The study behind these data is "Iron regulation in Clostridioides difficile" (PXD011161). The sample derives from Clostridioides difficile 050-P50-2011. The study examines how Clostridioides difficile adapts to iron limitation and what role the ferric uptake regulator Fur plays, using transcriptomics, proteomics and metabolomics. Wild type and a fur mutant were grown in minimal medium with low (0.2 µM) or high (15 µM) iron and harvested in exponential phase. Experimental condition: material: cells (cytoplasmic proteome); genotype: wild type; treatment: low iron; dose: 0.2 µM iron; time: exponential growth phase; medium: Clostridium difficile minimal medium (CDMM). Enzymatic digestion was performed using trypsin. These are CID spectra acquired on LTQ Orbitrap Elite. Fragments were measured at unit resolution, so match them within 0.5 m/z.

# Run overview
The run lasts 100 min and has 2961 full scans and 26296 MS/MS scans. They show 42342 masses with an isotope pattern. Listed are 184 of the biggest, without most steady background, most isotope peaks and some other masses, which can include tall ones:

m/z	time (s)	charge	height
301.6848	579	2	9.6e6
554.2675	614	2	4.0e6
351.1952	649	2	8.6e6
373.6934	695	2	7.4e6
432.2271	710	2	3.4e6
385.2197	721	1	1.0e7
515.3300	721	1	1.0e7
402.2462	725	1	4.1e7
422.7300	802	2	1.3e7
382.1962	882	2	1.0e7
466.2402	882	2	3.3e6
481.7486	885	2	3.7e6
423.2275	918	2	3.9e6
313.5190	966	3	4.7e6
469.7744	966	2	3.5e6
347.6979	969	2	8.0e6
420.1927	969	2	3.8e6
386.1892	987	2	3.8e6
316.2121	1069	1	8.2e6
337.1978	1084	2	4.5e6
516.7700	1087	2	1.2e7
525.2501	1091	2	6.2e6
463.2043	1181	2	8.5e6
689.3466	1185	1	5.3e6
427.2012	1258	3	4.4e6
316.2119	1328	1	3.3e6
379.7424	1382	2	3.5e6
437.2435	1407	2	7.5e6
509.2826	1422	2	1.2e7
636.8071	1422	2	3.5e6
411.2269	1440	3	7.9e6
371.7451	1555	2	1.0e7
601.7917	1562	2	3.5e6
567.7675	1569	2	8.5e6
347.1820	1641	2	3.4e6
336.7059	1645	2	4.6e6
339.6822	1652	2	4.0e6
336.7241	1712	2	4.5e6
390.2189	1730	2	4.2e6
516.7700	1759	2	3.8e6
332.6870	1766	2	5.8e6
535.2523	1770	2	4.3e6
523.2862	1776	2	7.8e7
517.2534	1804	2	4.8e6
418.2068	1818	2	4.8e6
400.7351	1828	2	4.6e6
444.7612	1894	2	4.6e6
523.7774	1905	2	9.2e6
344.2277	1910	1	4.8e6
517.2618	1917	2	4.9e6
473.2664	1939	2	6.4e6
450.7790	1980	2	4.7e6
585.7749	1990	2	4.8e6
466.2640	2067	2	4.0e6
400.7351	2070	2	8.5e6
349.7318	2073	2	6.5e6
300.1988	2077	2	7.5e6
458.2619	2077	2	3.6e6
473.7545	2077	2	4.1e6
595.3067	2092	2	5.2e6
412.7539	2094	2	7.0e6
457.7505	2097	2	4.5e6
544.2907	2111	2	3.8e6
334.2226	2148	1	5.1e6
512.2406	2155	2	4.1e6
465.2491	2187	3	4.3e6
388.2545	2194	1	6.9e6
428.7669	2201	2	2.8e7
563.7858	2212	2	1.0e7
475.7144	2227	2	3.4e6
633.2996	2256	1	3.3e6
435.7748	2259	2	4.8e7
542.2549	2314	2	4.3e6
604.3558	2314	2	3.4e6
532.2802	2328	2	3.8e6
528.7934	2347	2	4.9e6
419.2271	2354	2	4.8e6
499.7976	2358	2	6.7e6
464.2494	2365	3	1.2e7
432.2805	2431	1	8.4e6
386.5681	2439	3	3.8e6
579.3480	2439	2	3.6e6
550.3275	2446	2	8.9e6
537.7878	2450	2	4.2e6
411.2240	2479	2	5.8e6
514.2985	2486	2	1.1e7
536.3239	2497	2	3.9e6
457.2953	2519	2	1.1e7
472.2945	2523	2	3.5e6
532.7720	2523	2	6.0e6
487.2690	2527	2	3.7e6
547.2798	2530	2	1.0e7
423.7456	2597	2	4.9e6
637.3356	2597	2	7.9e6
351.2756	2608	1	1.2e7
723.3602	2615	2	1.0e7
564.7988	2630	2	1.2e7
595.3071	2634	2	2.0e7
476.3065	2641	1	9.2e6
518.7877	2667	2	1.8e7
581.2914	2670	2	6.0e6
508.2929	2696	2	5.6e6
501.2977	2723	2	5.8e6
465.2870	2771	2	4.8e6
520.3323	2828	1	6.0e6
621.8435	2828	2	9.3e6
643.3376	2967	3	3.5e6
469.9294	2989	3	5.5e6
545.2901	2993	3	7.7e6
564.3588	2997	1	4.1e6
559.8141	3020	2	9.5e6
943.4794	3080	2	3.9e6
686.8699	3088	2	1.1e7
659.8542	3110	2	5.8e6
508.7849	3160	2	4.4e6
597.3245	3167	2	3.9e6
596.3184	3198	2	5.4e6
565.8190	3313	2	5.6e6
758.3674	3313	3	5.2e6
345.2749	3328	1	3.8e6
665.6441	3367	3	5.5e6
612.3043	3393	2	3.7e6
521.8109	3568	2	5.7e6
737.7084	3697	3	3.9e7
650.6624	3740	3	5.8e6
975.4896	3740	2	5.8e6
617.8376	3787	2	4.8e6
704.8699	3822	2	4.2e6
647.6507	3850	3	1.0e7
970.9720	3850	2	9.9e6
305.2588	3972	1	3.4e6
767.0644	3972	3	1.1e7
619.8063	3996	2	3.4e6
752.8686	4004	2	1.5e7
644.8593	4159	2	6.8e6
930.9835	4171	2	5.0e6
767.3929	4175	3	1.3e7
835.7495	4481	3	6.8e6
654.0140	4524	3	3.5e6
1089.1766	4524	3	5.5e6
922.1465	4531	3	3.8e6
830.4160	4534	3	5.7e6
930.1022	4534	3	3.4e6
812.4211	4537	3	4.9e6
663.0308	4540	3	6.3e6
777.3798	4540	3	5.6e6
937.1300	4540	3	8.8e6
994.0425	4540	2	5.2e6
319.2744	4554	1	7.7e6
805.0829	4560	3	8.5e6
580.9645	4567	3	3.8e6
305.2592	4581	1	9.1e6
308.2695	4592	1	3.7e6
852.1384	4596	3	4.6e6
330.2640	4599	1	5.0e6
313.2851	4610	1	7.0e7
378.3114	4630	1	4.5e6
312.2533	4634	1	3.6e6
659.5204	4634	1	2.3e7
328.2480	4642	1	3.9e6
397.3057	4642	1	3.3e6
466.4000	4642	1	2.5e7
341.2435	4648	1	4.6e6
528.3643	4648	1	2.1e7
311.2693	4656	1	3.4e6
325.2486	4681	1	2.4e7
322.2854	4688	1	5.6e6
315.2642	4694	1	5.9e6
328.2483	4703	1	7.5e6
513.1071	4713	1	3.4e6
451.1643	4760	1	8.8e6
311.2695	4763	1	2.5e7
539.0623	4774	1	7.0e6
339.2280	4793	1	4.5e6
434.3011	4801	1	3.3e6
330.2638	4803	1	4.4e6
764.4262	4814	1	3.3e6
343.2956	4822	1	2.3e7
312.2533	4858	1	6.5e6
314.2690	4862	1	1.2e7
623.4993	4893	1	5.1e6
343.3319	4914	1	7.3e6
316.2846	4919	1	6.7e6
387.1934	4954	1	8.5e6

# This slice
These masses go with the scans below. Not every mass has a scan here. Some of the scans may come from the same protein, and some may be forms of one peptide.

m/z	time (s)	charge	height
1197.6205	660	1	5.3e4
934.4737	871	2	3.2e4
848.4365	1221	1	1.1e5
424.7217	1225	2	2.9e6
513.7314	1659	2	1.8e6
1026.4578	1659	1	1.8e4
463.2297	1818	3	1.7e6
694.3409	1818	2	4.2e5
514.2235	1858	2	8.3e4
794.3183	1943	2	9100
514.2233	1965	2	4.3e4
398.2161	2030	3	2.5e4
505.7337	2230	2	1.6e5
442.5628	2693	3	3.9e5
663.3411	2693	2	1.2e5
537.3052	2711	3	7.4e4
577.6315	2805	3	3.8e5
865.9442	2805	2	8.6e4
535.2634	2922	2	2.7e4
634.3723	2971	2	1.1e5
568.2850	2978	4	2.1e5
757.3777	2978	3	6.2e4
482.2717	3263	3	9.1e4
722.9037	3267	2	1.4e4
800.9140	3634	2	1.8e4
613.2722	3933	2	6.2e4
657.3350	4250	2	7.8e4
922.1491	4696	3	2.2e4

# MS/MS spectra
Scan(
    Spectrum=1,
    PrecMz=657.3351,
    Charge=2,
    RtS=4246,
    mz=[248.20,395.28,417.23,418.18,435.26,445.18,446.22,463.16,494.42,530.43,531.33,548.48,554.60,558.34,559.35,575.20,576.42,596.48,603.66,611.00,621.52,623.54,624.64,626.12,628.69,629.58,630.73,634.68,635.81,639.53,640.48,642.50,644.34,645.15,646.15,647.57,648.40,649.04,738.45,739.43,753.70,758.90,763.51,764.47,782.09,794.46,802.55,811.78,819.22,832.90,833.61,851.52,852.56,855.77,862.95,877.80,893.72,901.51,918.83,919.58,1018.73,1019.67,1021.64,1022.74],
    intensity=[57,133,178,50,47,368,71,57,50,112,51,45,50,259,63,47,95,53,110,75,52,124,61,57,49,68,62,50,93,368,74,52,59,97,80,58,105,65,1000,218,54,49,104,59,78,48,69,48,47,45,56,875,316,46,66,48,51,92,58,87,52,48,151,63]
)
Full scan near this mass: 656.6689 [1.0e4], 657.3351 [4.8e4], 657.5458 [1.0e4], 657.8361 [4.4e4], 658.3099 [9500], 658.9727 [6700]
Call: EYGLIDEVFTK
Confidence: firm
Competing matches: -
From: ATP-dependent Clp protease proteolytic subunit (clpP1, Q180F0)
Peak annotations: 248.20 is y2, 395.28 is y3, 435.26 is a4, 445.18 is b4-H2O, 446.22 is b4-H2O M+1, 494.42 is y4, 558.34 is b5-H2O, 559.35 is b5-H2O M+1, 576.42 is b5, 623.54 is y5, 624.64 is y5 M+1, 648.40 is prec-H2O++, 738.45 is y6, 739.43 is y6 M+1, 833.61 is y7-H2O, 851.52 is y7, 852.56 is y7 M+1, 901.51 is b8-H2O, 919.58 is b8, 1021.64 is y9, 1022.74 is y9 M+1

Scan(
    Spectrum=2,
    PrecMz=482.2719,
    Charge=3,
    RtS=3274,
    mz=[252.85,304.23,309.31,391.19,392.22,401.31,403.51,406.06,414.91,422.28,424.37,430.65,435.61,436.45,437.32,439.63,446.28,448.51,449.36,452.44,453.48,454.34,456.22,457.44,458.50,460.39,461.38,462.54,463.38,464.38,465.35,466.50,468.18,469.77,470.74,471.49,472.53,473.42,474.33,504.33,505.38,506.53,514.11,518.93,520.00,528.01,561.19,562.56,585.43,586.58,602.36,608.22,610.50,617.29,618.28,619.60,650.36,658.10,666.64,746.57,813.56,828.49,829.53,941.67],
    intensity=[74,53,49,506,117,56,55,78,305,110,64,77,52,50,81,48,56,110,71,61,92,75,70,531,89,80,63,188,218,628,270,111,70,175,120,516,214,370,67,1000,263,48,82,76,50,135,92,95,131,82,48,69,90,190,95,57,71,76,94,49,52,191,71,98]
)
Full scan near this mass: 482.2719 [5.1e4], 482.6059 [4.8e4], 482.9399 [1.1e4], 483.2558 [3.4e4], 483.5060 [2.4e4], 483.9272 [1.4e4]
Call: IKETLNEILSER
Confidence: firm
Competing matches: -
From: ATP-dependent Clp protease proteolytic subunit (clpP1, Q180F0)
Peak annotations: 304.23 is y2, 309.31 is y5++, 391.19 is y3, 392.22 is y3 M+1, 414.91 is b7++, 462.54 is b8-H2O++, 471.49 is b8++, 504.33 is y4, 505.38 is y4 M+1, 528.01 is b9++, 562.56 is b10-H2O++, 585.43 is b5, 602.36 is y10++, 617.29 is y5, 618.28 is y5 M+1, 666.64 is y11++, 746.57 is y6, 828.49 is b7, 829.53 is b7 M+1, 941.67 is b8

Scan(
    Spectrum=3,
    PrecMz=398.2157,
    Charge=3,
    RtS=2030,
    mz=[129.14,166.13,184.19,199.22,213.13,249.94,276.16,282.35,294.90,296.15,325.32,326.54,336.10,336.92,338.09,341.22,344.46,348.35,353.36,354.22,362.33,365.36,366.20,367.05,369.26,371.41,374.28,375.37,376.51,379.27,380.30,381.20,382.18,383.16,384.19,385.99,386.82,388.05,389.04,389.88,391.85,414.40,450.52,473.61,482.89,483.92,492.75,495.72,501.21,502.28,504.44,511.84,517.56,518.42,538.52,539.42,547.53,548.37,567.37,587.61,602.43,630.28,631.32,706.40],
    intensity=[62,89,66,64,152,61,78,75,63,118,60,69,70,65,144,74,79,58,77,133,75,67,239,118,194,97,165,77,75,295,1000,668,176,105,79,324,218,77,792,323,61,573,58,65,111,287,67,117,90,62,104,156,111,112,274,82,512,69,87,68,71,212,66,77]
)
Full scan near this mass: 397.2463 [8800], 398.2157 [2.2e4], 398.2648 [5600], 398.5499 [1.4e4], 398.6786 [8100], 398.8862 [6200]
Call: VEHPQDLINK
Confidence: firm
Competing matches: -
From: Oxidoreductase, FAD dependent (SAMEA1710456_01557, A0AAX3GYT1)
Peak annotations: 129.14 is y1-H2O, 296.15 is b5++, 338.09 is a3, 366.20 is b3, 374.28 is y3, 414.40 is y7++, 482.89 is y8++, 547.53 is y9++, 602.43 is y5, 706.40 is b6

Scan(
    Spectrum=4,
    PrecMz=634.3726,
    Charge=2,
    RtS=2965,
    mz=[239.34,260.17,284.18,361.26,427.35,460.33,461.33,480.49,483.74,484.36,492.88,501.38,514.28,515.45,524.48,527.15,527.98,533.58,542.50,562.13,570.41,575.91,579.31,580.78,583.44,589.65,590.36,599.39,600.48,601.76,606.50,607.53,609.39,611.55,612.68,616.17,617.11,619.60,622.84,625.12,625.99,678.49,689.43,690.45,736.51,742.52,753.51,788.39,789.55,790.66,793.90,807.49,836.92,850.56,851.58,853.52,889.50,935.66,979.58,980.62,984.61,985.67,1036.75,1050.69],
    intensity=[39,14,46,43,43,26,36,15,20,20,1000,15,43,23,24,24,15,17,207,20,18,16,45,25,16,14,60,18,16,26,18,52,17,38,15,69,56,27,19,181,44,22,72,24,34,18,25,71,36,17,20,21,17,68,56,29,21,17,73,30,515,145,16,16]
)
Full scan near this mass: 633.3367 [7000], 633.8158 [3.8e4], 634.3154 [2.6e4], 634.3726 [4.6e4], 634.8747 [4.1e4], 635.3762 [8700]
Call: ALVPVVVEQTGR
Confidence: firm
Competing matches: -
From: ATP-dependent Clp protease proteolytic subunit (clpP1, Q180F0)
Peak annotations: 284.18 is b3, 461.33 is y4, 492.88 is y9++, 542.50 is y10++, 579.31 is b6, 590.36 is y5, 625.12 is prec-H2O++, 678.49 is b7, 689.43 is y6, 690.45 is y6 M+1, 788.39 is y7, 807.49 is b8, 984.61 is y9, 985.67 is y9 M+1

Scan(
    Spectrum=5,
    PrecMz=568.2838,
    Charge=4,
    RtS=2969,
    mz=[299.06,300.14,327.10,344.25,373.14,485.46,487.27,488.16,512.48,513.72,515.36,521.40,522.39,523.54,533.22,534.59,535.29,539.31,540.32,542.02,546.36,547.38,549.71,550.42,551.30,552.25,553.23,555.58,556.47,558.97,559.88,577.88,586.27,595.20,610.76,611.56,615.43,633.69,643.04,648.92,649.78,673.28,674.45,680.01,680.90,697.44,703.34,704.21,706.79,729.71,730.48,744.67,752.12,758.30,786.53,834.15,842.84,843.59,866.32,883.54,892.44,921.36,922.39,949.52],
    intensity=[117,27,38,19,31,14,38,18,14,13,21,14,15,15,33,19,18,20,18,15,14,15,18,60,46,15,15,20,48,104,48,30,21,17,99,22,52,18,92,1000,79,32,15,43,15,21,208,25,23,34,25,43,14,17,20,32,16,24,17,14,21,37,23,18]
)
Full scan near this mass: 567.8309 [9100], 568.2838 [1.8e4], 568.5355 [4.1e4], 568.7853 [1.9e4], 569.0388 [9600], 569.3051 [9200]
Call: YYNVDKEEVTKDLSVNPEK
Confidence: firm
Competing matches: -
From: P-type Ca(2+) transporter (BN1095_260025, A0A069A961)
Peak annotations: 299.06 is a2, 327.10 is b2, 373.14 is y3, 487.27 is y4, 515.36 is y9++, 586.27 is y5, 610.76 is y16+++, 615.43 is y11++, 643.04 is y17-H2O+++ or y17-NH3+++, 648.92 is y17+++, 673.28 is y6, 674.45 is y6 M+1, 680.01 is y12++, 703.34 is y18+++, 786.53 is y7, 892.44 is b15++

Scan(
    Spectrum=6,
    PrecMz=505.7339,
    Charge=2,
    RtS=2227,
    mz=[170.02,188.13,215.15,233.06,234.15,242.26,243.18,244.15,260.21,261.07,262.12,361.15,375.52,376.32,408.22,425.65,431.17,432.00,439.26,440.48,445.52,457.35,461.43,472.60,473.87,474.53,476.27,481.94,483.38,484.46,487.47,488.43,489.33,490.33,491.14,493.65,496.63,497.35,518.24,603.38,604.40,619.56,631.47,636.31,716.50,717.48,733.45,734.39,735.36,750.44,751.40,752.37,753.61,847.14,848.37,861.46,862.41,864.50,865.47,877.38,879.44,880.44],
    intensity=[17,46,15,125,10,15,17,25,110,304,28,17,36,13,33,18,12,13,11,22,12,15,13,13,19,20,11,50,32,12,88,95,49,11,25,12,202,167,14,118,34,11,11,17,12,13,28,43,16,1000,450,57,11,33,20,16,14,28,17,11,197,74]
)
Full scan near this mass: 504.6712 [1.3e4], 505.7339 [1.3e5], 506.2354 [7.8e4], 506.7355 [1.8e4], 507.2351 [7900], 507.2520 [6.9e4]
Call: MEFNNDIK
Confidence: firm
Competing matches: -
From: P-type Ca(2+) transporter (BN1095_260025, A0A069A961)
Peak annotations: 233.06 is a2, 244.15 is b2-NH3, 260.21 is y2, 261.07 is b2, 408.22 is b3, 440.48 is y7++, 496.63 is prec-H2O++, 603.38 is y5, 604.40 is y5 M+1, 734.39 is b6-NH3, 735.36 is b6-NH3 M+1, 750.44 is y6, 864.50 is b7, 865.47 is b7 M+1, 879.44 is y7, 880.44 is y7 M+1

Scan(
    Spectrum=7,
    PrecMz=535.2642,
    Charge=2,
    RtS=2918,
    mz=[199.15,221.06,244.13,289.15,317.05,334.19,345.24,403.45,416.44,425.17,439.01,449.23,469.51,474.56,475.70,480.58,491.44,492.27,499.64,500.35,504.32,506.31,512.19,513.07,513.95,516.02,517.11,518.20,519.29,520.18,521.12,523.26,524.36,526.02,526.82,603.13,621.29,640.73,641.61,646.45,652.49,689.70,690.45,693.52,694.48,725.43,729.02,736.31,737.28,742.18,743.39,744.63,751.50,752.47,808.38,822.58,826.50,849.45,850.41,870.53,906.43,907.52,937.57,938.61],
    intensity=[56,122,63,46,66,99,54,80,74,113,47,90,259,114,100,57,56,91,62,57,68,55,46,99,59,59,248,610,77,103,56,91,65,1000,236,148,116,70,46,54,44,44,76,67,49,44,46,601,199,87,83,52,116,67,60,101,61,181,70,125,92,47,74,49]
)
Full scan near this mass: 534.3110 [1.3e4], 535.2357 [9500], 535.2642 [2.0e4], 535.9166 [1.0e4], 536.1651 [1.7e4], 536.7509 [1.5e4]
Call: YGLN(+0.98)EFTPK
Confidence: firm
Competing matches: -
From: P-type Ca(2+) transporter (BN1095_260025, A0A069A961)
Peak annotations: 221.06 is b2, 244.13 is y2, 334.19 is b3, 345.24 is y3, 425.17 is y7++, 449.23 is b4, 492.27 is y4, 526.02 is prec-H2O++, 621.29 is y5, 725.43 is b6, 736.31 is y6, 737.28 is y6 M+1, 808.38 is b7-H2O, 849.45 is y7, 850.41 is y7 M+1, 906.43 is y8, 907.52 is y8 M+1

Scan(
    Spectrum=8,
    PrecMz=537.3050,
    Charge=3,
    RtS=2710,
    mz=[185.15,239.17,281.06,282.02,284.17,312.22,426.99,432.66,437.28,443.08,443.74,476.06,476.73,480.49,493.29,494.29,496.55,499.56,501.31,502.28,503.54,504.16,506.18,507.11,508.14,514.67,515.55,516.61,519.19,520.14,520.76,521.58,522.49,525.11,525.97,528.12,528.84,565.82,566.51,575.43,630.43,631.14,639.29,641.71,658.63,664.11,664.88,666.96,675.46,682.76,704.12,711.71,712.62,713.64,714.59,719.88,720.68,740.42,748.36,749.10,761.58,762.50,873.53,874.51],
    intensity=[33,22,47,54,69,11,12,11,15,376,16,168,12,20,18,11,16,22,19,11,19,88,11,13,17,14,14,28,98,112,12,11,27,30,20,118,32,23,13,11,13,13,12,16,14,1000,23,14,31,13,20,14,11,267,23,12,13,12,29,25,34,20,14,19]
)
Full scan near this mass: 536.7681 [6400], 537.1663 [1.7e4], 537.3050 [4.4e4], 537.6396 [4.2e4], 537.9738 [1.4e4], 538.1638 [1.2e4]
Call: ALVPVVVEQTGRGER
Confidence: speculative
Competing matches: -
From: ATP-dependent Clp protease proteolytic subunit (clpP1, Q180F0), if the peptide is right
Peak annotations: 185.15 is b2, 284.17 is b3, 443.08 is y12+++, 476.06 is y13+++, 516.61 is y9++, 519.19 is b10++, 565.82 is y10++, 664.11 is y12++, 675.46 is y6, 713.64 is y13++

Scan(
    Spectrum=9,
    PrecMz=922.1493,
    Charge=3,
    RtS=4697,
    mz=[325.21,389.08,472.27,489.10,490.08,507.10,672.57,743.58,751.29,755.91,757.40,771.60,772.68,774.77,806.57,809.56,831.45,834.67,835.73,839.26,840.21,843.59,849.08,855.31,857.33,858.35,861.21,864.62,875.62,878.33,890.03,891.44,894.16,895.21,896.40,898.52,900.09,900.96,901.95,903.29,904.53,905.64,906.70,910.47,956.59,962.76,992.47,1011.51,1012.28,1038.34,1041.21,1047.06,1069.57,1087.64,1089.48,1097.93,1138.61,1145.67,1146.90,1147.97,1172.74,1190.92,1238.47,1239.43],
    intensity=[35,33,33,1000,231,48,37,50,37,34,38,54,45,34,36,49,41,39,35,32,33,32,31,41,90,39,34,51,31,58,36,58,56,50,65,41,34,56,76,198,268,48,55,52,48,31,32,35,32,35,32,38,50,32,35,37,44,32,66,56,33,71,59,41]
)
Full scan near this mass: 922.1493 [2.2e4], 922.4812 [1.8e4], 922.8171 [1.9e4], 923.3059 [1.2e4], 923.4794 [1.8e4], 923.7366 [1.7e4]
Call: no confident match

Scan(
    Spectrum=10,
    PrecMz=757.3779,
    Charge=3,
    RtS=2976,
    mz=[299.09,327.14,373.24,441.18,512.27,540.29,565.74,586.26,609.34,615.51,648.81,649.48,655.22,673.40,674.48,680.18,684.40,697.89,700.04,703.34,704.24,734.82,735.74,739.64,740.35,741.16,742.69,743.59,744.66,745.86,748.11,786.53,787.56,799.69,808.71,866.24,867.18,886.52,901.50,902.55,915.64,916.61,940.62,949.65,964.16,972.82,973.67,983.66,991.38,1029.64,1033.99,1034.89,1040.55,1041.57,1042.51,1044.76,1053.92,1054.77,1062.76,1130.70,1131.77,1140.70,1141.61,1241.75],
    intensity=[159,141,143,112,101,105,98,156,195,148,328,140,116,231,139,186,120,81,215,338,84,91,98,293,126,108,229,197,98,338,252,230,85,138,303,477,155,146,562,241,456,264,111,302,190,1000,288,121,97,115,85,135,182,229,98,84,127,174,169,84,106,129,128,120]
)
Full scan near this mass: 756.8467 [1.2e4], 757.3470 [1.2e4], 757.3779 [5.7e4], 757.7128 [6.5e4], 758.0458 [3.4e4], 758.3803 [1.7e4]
The same neutral mass as scan 5, at another charge and at about the same time. The peaks in common include that scan's y3, y5, y6, y7, y11++, y12++, y17+++ and y18+++.
Call: YYNVDKEEVTKDLSVNPEK
Confidence: firm
Competing matches: -
From: P-type Ca(2+) transporter (BN1095_260025, A0A069A961)
Peak annotations: 327.14 is b2, 373.24 is y3, 441.18 is b3, 540.29 is b4, 565.74 is y10++, 586.26 is y5, 615.51 is y11++, 648.81 is y17+++, 655.22 is b5, 673.40 is y6, 680.18 is y12++, 703.34 is y18+++, 786.53 is y7, 787.56 is y7 M+1, 799.69 is b13++ or y14-H2O++, 808.71 is y14++, 866.24 is y15++, 901.50 is y8, 902.55 is y8 M+1, 915.64 is y16++, 940.62 is b16-H2O++, 949.65 is b16++, 972.82 is y17++, 1029.64 is y9, 1041.57 is b8, 1042.51 is b8 M+1, 1062.76 is b18++, 1130.70 is y10, 1140.70 is b9, 1241.75 is b10

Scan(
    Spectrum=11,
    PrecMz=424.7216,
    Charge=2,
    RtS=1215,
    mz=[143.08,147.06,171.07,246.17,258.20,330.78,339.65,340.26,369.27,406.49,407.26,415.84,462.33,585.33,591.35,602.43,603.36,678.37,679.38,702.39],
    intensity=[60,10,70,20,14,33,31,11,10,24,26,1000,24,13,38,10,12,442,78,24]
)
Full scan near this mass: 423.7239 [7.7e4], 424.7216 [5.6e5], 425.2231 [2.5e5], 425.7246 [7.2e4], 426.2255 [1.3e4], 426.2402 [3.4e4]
Call: GLSESEVK
Confidence: firm
Competing matches: -
From: P-type Ca(2+) transporter (BN1095_260025, A0A069A961)
Peak annotations: 143.08 is a2, 171.07 is b2, 258.20 is b3, 330.78 is y6-H2O++, 339.65 is y6++, 369.27 is b4-H2O, 415.84 is prec-H2O++, 462.33 is y4, 585.33 is b6-H2O, 591.35 is y5, 603.36 is b6, 678.37 is y6, 679.38 is y6 M+1, 702.39 is b7

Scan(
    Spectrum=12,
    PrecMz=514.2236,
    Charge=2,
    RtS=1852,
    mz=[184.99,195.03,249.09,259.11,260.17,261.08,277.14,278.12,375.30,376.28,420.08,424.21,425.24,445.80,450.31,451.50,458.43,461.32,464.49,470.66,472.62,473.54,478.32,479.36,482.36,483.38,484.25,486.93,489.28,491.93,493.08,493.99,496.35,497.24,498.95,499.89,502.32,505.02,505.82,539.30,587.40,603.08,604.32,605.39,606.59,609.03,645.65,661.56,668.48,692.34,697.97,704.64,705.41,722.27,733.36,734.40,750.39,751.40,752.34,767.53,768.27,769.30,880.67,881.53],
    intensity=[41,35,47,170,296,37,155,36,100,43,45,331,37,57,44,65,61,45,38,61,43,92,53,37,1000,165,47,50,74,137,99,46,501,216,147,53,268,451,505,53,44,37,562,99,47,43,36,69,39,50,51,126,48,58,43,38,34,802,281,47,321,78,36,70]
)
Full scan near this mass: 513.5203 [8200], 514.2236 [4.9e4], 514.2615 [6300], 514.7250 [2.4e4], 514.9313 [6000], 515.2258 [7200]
Call: M(+15.99)EFN(+0.98)NDIK
Confidence: good
Competing matches: -
From: P-type Ca(2+) transporter (BN1095_260025, A0A069A961)
Peak annotations: 249.09 is a2, 259.11 is b2-H2O, 260.17 is y2, 277.14 is b2, 375.30 is y3, 424.21 is b3, 425.24 is b3 M+1, 489.28 is y4, 505.02 is prec-H2O++, 539.30 is b4, 587.40 is y5-NH3, 604.32 is y5, 605.39 is y5 M+1, 733.36 is y6-H2O, 751.40 is y6, 752.34 is y6 M+1, 768.27 is b6, 769.30 is b6 M+1

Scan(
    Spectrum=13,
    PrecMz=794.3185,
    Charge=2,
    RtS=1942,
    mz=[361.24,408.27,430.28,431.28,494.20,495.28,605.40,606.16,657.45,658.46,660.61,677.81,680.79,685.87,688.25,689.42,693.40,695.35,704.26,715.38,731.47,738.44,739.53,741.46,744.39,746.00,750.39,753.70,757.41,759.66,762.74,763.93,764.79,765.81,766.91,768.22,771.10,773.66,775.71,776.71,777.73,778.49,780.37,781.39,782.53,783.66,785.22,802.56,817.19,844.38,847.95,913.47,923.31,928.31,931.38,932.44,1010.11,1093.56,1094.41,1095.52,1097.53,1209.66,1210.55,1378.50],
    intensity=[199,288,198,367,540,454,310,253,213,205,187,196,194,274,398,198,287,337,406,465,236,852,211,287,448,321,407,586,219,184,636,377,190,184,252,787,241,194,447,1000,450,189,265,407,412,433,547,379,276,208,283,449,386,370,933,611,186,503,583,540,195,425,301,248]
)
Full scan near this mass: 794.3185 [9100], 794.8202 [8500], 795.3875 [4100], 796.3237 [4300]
Call: YGGTDYESGYNSM(+15.99)K
Confidence: firm
Competing matches: -
From: LacI family transcriptional regulator (ccpA_1, A0AAX3GWA4)
Peak annotations: 361.24 is b4-H2O, 494.20 is b5, 605.40 is y10++, 657.45 is b6, 715.38 is y6, 785.22 is prec-H2O++, 802.56 is y7, 931.38 is y8, 932.44 is y8 M+1, 1093.56 is b10, 1094.41 is y9, 1209.66 is y10, 1210.55 is y10 M+1

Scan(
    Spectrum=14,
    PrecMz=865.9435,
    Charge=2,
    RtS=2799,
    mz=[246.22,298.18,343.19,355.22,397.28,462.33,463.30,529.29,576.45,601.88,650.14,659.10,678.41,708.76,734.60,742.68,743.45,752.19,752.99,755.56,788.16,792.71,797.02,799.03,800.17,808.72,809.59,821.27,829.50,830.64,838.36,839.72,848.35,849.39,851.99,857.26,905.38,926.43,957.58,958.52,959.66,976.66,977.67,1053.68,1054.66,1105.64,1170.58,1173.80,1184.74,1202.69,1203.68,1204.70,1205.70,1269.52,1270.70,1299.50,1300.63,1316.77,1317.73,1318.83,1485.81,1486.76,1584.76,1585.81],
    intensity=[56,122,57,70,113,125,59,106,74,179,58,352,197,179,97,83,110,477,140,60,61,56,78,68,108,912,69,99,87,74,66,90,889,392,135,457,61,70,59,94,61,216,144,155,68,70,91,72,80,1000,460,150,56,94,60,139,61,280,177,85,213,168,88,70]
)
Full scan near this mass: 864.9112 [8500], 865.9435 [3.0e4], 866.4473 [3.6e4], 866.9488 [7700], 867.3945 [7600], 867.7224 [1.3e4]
Compared with scan 11, the neutral mass is about 882.44 Da heavier. Shared peaks include that scan's y4 and y6. Moved by the same mass: that scan's b2 to 1053.68 (b10 here), b6 to 1485.81 (b14 here), b7 to 1584.76 (b15 here).
Call: DLSVNPEKGLSESEVK
Confidence: firm
Competing matches: -
From: P-type Ca(2+) transporter (BN1095_260025, A0A069A961)
Peak annotations: 246.22 is y2, 298.18 is b3-H2O, 397.28 is b4-H2O, 462.33 is y4, 529.29 is b5, 601.88 is y11++, 659.10 is y12++, 678.41 is y6, 708.76 is y13++, 752.19 is y14++, 755.56 is b7, 808.72 is y15++, 848.35 is y8, 849.39 is y8 M+1, 857.26 is prec-H2O++, 958.52 is y9-H2O, 976.66 is y9, 977.67 is y9 M+1, 1053.68 is b10, 1054.66 is b10 M+1, 1105.64 is y10, 1184.74 is y11-H2O, 1202.69 is y11, 1203.68 is y11 M+1, 1316.77 is y12, 1317.73 is y12 M+1, 1485.81 is b14, 1486.76 is b14 M+1, 1584.76 is b15, 1585.81 is b15 M+1

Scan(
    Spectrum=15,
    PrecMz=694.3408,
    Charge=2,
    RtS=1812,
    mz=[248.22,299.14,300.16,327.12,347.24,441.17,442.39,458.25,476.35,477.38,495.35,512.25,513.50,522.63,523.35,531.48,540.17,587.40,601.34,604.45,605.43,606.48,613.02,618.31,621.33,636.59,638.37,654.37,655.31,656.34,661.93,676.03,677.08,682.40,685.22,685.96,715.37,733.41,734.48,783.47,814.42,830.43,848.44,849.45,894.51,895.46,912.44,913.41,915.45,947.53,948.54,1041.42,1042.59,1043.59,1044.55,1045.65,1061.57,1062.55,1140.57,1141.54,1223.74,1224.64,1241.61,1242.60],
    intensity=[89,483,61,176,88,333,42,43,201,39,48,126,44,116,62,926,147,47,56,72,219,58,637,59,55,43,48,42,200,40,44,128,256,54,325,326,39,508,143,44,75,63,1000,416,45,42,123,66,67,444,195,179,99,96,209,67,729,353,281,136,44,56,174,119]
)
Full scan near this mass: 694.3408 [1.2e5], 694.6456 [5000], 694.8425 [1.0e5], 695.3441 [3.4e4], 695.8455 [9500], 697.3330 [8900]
Against scan 10, the neutral mass is about 882.44 Da lighter. The peaks in common include scan 10's b2, b3, b4, b5, b8, b9 and b10. Shifted by that mass, divided by the ion's charge: scan 10's b18++ to 621.33 (b10++ here), y10 to 248.22 (y2 here), y17++ to 531.48 (y9++ here).
Call: YYNVDKEEVTK
Confidence: firm
Competing matches: -
From: P-type Ca(2+) transporter (BN1095_260025, A0A069A961)
Peak annotations: 248.22 is y2, 299.14 is a2, 327.12 is b2, 347.24 is y3, 441.17 is b3, 458.25 is y4-H2O, 476.35 is y4, 477.38 is y4 M+1, 512.25 is a4, 523.35 is b4-NH3, 531.48 is y9++, 540.17 is b4, 587.40 is y5-H2O, 605.43 is y5, 606.48 is y5 M+1, 613.02 is y10++, 621.33 is b10++, 638.37 is b5-NH3, 655.31 is b5, 656.34 is b5 M+1, 685.22 is prec-H2O++, 715.37 is y6-H2O, 733.41 is y6, 734.48 is y6 M+1, 783.47 is b6, 830.43 is y7-H2O, 848.44 is y7, 849.45 is y7 M+1, 894.51 is b7-H2O, 912.44 is b7, 913.41 is b7 M+1, 947.53 is y8, 948.54 is y8 M+1, 1041.42 is b8, 1042.59 is b8 M+1, 1044.55 is y9-NH3, 1045.65 is y9-NH3 M+1, 1061.57 is y9, 1062.55 is y9 M+1, 1140.57 is b9, 1141.54 is b9 M+1, 1241.61 is b10, 1242.60 is b10 M+1

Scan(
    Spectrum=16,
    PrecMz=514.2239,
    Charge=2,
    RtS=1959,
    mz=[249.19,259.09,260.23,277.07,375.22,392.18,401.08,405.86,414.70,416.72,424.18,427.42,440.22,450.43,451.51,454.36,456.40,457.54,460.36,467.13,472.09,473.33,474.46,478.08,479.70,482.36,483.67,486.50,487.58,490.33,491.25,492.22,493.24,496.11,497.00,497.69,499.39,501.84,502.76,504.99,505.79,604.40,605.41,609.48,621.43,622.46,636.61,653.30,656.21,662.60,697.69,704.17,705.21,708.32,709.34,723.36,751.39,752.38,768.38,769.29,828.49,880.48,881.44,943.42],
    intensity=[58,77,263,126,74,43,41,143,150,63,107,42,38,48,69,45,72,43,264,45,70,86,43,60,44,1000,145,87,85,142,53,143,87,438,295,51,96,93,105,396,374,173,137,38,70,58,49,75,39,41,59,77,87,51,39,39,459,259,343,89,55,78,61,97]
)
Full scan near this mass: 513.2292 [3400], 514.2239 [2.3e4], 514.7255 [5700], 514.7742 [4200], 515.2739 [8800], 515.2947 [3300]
Same precursor as scan 12, but 2 min later. A modification may sit on another residue here, which would move the fragments between the two sites. The peaks in common include scan 12's b2, b3, b6, y2, y3, y5 and y6.
Call: M(+15.99)EFNN(+0.98)DIK
Confidence: firm
Competing matches: -
From: P-type Ca(2+) transporter (BN1095_260025, A0A069A961)
Peak annotations: 249.19 is a2, 259.09 is b2-H2O, 260.23 is y2, 277.07 is b2, 375.22 is y3, 424.18 is b3, 473.33 is y4-NH3, 490.33 is y4, 491.25 is y4 M+1, 504.99 is prec-H2O++, 604.40 is y5, 653.30 is b5, 751.39 is y6, 752.38 is y6 M+1, 768.38 is b6, 769.29 is b6 M+1, 880.48 is y7

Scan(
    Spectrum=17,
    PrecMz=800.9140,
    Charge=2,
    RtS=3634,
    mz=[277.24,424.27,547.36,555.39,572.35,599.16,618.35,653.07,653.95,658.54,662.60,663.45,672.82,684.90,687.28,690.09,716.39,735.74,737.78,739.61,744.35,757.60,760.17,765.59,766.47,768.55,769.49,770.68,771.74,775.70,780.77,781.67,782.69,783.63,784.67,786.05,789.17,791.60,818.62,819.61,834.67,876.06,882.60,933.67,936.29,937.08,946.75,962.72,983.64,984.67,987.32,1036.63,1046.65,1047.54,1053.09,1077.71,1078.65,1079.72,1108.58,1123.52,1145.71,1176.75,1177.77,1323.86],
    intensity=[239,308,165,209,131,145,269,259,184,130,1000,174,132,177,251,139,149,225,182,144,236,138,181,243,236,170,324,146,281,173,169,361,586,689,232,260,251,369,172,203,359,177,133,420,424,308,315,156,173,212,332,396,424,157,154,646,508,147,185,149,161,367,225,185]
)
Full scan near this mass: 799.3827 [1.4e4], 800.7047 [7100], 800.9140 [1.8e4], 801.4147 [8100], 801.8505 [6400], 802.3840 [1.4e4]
Call: DQVLVLDVTNAEER
Confidence: good
Competing matches: -
From: Extracellular protein (SAMEA1710456_00822, A0AAX3GWX2)
Peak annotations: 555.39 is b5, 618.35 is y5, 765.59 is b7-H2O, 783.63 is b7, 784.67 is b7 M+1, 791.60 is prec-H2O++, 818.62 is y7, 882.60 is b8, 933.67 is y8, 983.64 is b9, 1046.65 is y9, 1047.54 is y9 M+1, 1145.71 is y10

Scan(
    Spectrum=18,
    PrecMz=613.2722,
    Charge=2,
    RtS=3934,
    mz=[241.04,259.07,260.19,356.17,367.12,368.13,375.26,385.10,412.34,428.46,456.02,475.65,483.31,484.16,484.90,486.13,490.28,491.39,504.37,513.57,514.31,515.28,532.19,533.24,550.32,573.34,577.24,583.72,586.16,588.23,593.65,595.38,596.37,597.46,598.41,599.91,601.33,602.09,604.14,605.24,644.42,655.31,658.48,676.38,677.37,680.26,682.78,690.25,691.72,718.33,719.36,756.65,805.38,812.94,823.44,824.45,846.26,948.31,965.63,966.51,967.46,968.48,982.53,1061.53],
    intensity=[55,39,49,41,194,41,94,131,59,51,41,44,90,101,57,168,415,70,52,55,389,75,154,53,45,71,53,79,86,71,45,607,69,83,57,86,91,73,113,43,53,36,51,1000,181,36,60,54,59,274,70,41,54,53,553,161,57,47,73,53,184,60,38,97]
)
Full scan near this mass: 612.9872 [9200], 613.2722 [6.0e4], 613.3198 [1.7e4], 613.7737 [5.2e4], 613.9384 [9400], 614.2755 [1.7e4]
Call: EEGSFWDDLK
Confidence: firm
Competing matches: -
From: P-type Ca(2+) transporter (BN1095_260025, A0A069A961)
Peak annotations: 241.04 is b2-H2O, 259.07 is b2, 260.19 is y2, 375.26 is y3, 385.10 is b4-H2O, 412.34 is y6++, 484.16 is y8++, 490.28 is y4, 491.39 is y4 M+1, 532.19 is b5-H2O, 533.24 is b5-H2O M+1, 550.32 is b5, 604.14 is prec-H2O++, 676.38 is y5, 677.37 is y5 M+1, 718.33 is b6-H2O, 719.36 is b6-H2O M+1, 805.38 is y6-H2O, 823.44 is y6, 824.45 is y6 M+1, 948.31 is b8-H2O, 967.46 is y8, 968.48 is y8 M+1, 1061.53 is b9-H2O

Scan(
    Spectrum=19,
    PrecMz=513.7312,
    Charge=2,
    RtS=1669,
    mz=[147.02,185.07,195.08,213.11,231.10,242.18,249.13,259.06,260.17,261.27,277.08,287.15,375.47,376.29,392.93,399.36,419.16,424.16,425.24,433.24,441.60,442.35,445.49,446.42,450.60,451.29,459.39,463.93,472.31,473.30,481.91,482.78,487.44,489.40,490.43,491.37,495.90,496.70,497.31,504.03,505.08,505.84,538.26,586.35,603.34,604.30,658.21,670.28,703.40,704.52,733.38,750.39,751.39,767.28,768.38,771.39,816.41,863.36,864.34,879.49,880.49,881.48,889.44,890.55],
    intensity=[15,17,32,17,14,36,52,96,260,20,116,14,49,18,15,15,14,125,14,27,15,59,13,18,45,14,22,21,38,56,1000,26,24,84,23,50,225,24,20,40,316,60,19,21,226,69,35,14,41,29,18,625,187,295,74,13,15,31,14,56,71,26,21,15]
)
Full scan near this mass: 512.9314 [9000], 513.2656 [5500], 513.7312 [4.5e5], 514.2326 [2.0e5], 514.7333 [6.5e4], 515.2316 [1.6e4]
Against scan 12, this peptide measures about 0.98 Da lighter. The peaks in common include that scan's b2, b3, y2 and y4.
Call: M(+15.99)EFNNDIK
Confidence: firm
Competing matches: -
From: P-type Ca(2+) transporter (BN1095_260025, A0A069A961)
Peak annotations: 242.18 is y2-H2O, 249.13 is a2, 259.06 is b2-H2O, 260.17 is y2, 277.08 is b2, 424.16 is b3, 425.24 is b3 M+1, 472.31 is y4-NH3, 489.40 is y4, 490.43 is y4 M+1, 505.08 is prec-H2O++, 538.26 is b4, 586.35 is y5-NH3, 603.34 is y5, 604.30 is y5 M+1, 750.39 is y6, 751.39 is y6 M+1, 767.28 is b6, 768.38 is b6 M+1, 863.36 is b7-NH3, 864.34 is b7-NH3 M+1, 879.49 is y7, 880.49 is b7, 881.48 is b7 M+1

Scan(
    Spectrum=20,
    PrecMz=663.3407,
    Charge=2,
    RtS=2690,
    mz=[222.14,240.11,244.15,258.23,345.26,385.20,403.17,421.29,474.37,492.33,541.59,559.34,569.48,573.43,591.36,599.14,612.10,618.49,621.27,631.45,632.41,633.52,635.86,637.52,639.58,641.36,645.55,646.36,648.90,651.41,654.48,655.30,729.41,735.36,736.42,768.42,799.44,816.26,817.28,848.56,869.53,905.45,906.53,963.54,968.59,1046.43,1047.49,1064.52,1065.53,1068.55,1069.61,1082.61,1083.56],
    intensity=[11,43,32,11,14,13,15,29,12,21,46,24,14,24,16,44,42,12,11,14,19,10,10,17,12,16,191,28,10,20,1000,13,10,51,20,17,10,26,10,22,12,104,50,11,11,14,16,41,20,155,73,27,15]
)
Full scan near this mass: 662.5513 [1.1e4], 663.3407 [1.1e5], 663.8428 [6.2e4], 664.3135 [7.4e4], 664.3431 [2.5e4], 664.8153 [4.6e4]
Call: EKYGLNEFTPK
Confidence: firm
Competing matches: -
From: P-type Ca(2+) transporter (BN1095_260025, A0A069A961)
Peak annotations: 240.11 is b2-H2O, 244.15 is y2, 421.29 is b3, 492.33 is y4, 573.43 is b5-H2O, 599.14 is y10++, 654.48 is prec-H2O++, 735.36 is y6, 736.42 is y6 M+1, 848.56 is y7, 905.45 is y8, 906.53 is y8 M+1, 1064.52 is b9-H2O, 1068.55 is y9, 1069.61 is y9 M+1, 1082.61 is b9, 1083.56 is b9 M+1

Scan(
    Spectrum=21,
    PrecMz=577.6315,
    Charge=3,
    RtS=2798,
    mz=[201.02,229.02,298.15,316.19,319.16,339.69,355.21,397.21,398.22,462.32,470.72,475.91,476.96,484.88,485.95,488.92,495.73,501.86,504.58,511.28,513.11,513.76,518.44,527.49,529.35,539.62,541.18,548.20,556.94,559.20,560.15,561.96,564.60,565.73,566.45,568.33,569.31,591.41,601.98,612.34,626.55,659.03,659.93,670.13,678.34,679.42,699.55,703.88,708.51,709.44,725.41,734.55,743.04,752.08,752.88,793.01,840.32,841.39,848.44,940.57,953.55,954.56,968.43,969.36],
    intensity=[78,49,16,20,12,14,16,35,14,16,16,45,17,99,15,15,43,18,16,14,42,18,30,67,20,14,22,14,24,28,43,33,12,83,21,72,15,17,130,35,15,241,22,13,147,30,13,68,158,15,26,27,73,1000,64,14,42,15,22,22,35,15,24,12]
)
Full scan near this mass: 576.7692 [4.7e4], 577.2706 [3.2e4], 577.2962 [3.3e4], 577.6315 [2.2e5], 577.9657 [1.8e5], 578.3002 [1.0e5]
The same neutral mass as scan 14, at another charge and at about the same time. The peaks in common include scan 14's y6, y8, y11++, y12++, y13++ and y14++.
Call: DLSVNPEKGLSESEVK
Confidence: firm
Competing matches: -
From: P-type Ca(2+) transporter (BN1095_260025, A0A069A961)
Peak annotations: 229.02 is b2, 397.21 is b4-H2O, 527.49 is b10++, 601.98 is y11++, 659.03 is y12++, 678.34 is y6, 679.42 is y6 M+1, 708.51 is y13++, 752.08 is y14++, 848.44 is y8, 940.57 is b9

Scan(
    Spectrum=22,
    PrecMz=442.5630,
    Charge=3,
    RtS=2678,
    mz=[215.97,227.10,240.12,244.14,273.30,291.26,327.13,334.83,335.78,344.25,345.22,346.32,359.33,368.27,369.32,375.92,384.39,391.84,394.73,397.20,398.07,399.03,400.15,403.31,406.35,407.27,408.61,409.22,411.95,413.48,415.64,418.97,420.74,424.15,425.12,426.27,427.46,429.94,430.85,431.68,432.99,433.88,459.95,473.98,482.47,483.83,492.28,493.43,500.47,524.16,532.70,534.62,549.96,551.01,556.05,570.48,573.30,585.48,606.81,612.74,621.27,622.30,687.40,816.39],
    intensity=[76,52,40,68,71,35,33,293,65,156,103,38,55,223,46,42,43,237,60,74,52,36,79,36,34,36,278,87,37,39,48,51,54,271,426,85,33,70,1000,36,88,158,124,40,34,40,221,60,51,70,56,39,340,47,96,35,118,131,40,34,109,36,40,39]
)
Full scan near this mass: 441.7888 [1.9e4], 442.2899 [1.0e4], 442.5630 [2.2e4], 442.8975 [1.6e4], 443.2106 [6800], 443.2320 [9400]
Against scan 7, this peptide measures about 256.15 Da heavier. Shared peaks include that scan's y2, y4, y5 and y7++.
Call: EKYGLNEFTPK
Confidence: firm
Competing matches: -
From: P-type Ca(2+) transporter (BN1095_260025, A0A069A961)
Peak annotations: 244.14 is y2, 344.25 is b6-H2O++, 368.27 is y6++, 408.61 is b7-H2O++, 425.12 is y7++, 492.28 is y4, 493.43 is y4 M+1, 573.30 is b5-H2O, 621.27 is y5, 622.30 is y5 M+1

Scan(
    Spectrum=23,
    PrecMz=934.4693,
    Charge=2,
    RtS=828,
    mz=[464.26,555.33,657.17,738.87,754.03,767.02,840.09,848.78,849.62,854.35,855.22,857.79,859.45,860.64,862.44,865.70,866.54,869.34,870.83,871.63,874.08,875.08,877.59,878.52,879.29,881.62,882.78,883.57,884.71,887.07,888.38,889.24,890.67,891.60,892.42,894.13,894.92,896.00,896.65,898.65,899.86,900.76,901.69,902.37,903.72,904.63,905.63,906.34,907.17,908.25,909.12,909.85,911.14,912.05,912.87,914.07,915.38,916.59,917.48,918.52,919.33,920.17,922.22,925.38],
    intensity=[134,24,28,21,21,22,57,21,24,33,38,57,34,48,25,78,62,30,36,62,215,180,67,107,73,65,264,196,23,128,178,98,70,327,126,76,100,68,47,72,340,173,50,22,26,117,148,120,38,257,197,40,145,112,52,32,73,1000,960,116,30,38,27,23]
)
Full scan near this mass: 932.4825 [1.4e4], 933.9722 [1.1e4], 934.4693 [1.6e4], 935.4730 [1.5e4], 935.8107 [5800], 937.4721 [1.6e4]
Call: no reliable match

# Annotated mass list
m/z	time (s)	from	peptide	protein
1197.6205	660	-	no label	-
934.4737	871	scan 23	no label	-
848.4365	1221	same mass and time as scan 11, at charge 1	GLSESEVK	P-type Ca(2+) transporter (A0A069A961)
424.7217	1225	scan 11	GLSESEVK	P-type Ca(2+) transporter (A0A069A961)
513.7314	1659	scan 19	M(+15.99)EFNNDIK	P-type Ca(2+) transporter (A0A069A961)
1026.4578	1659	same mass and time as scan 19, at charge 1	M(+15.99)EFNNDIK	P-type Ca(2+) transporter (A0A069A961)
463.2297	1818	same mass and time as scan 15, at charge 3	YYNVDKEEVTK	P-type Ca(2+) transporter (A0A069A961)
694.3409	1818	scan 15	YYNVDKEEVTK	P-type Ca(2+) transporter (A0A069A961)
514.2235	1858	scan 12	M(+15.99)EFN(+0.98)NDIK	P-type Ca(2+) transporter (A0A069A961)
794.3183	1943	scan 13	YGGTDYESGYNSM(+15.99)K	LacI family transcriptional regulator (A0AAX3GWA4)
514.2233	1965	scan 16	M(+15.99)EFNN(+0.98)DIK	P-type Ca(2+) transporter (A0A069A961)
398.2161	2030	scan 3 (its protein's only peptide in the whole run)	VEHPQDLINK	Oxidoreductase, FAD dependent (A0AAX3GYT1) (rests on one peptide)
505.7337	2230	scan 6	MEFNNDIK	P-type Ca(2+) transporter (A0A069A961)
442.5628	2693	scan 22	EKYGLNEFTPK	P-type Ca(2+) transporter (A0A069A961)
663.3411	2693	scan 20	EKYGLNEFTPK	P-type Ca(2+) transporter (A0A069A961)
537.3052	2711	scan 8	ALVPVVVEQTGRGER (only a guess)	clpP1, if the peptide is right
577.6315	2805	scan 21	DLSVNPEKGLSESEVK	P-type Ca(2+) transporter (A0A069A961)
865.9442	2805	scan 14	DLSVNPEKGLSESEVK	P-type Ca(2+) transporter (A0A069A961)
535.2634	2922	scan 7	YGLN(+0.98)EFTPK	P-type Ca(2+) transporter (A0A069A961)
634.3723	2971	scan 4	ALVPVVVEQTGR	clpP1
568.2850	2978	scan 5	YYNVDKEEVTKDLSVNPEK	P-type Ca(2+) transporter (A0A069A961)
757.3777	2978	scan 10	YYNVDKEEVTKDLSVNPEK	P-type Ca(2+) transporter (A0A069A961)
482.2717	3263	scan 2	IKETLNEILSER	clpP1
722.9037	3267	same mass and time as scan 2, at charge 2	IKETLNEILSER	clpP1
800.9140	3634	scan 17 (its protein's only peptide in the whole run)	DQVLVLDVTNAEER	Extracellular protein (A0AAX3GWX2) (rests on one peptide)
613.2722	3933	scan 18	EEGSFWDDLK	P-type Ca(2+) transporter (A0A069A961)
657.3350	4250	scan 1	EYGLIDEVFTK	clpP1
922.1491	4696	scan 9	no label	-

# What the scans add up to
- Scans 1, 2 and 4: 3 peptides of ATP-dependent Clp protease proteolytic subunit (clpP1, Q180F0). These scans cover residues 2-13, 146-157 and 182-192 of its 194 residues. Scan 8 may belong here too.
- Scans 5, 6, 7, 10, 11, 12, 14, 15, 16, 18, 19, 20, 21 and 22: 8 peptides of P-type Ca(2+) transporter (BN1095_260025, A0A069A961). These scans cover residues 5-39 and 43-63 of its 923 residues.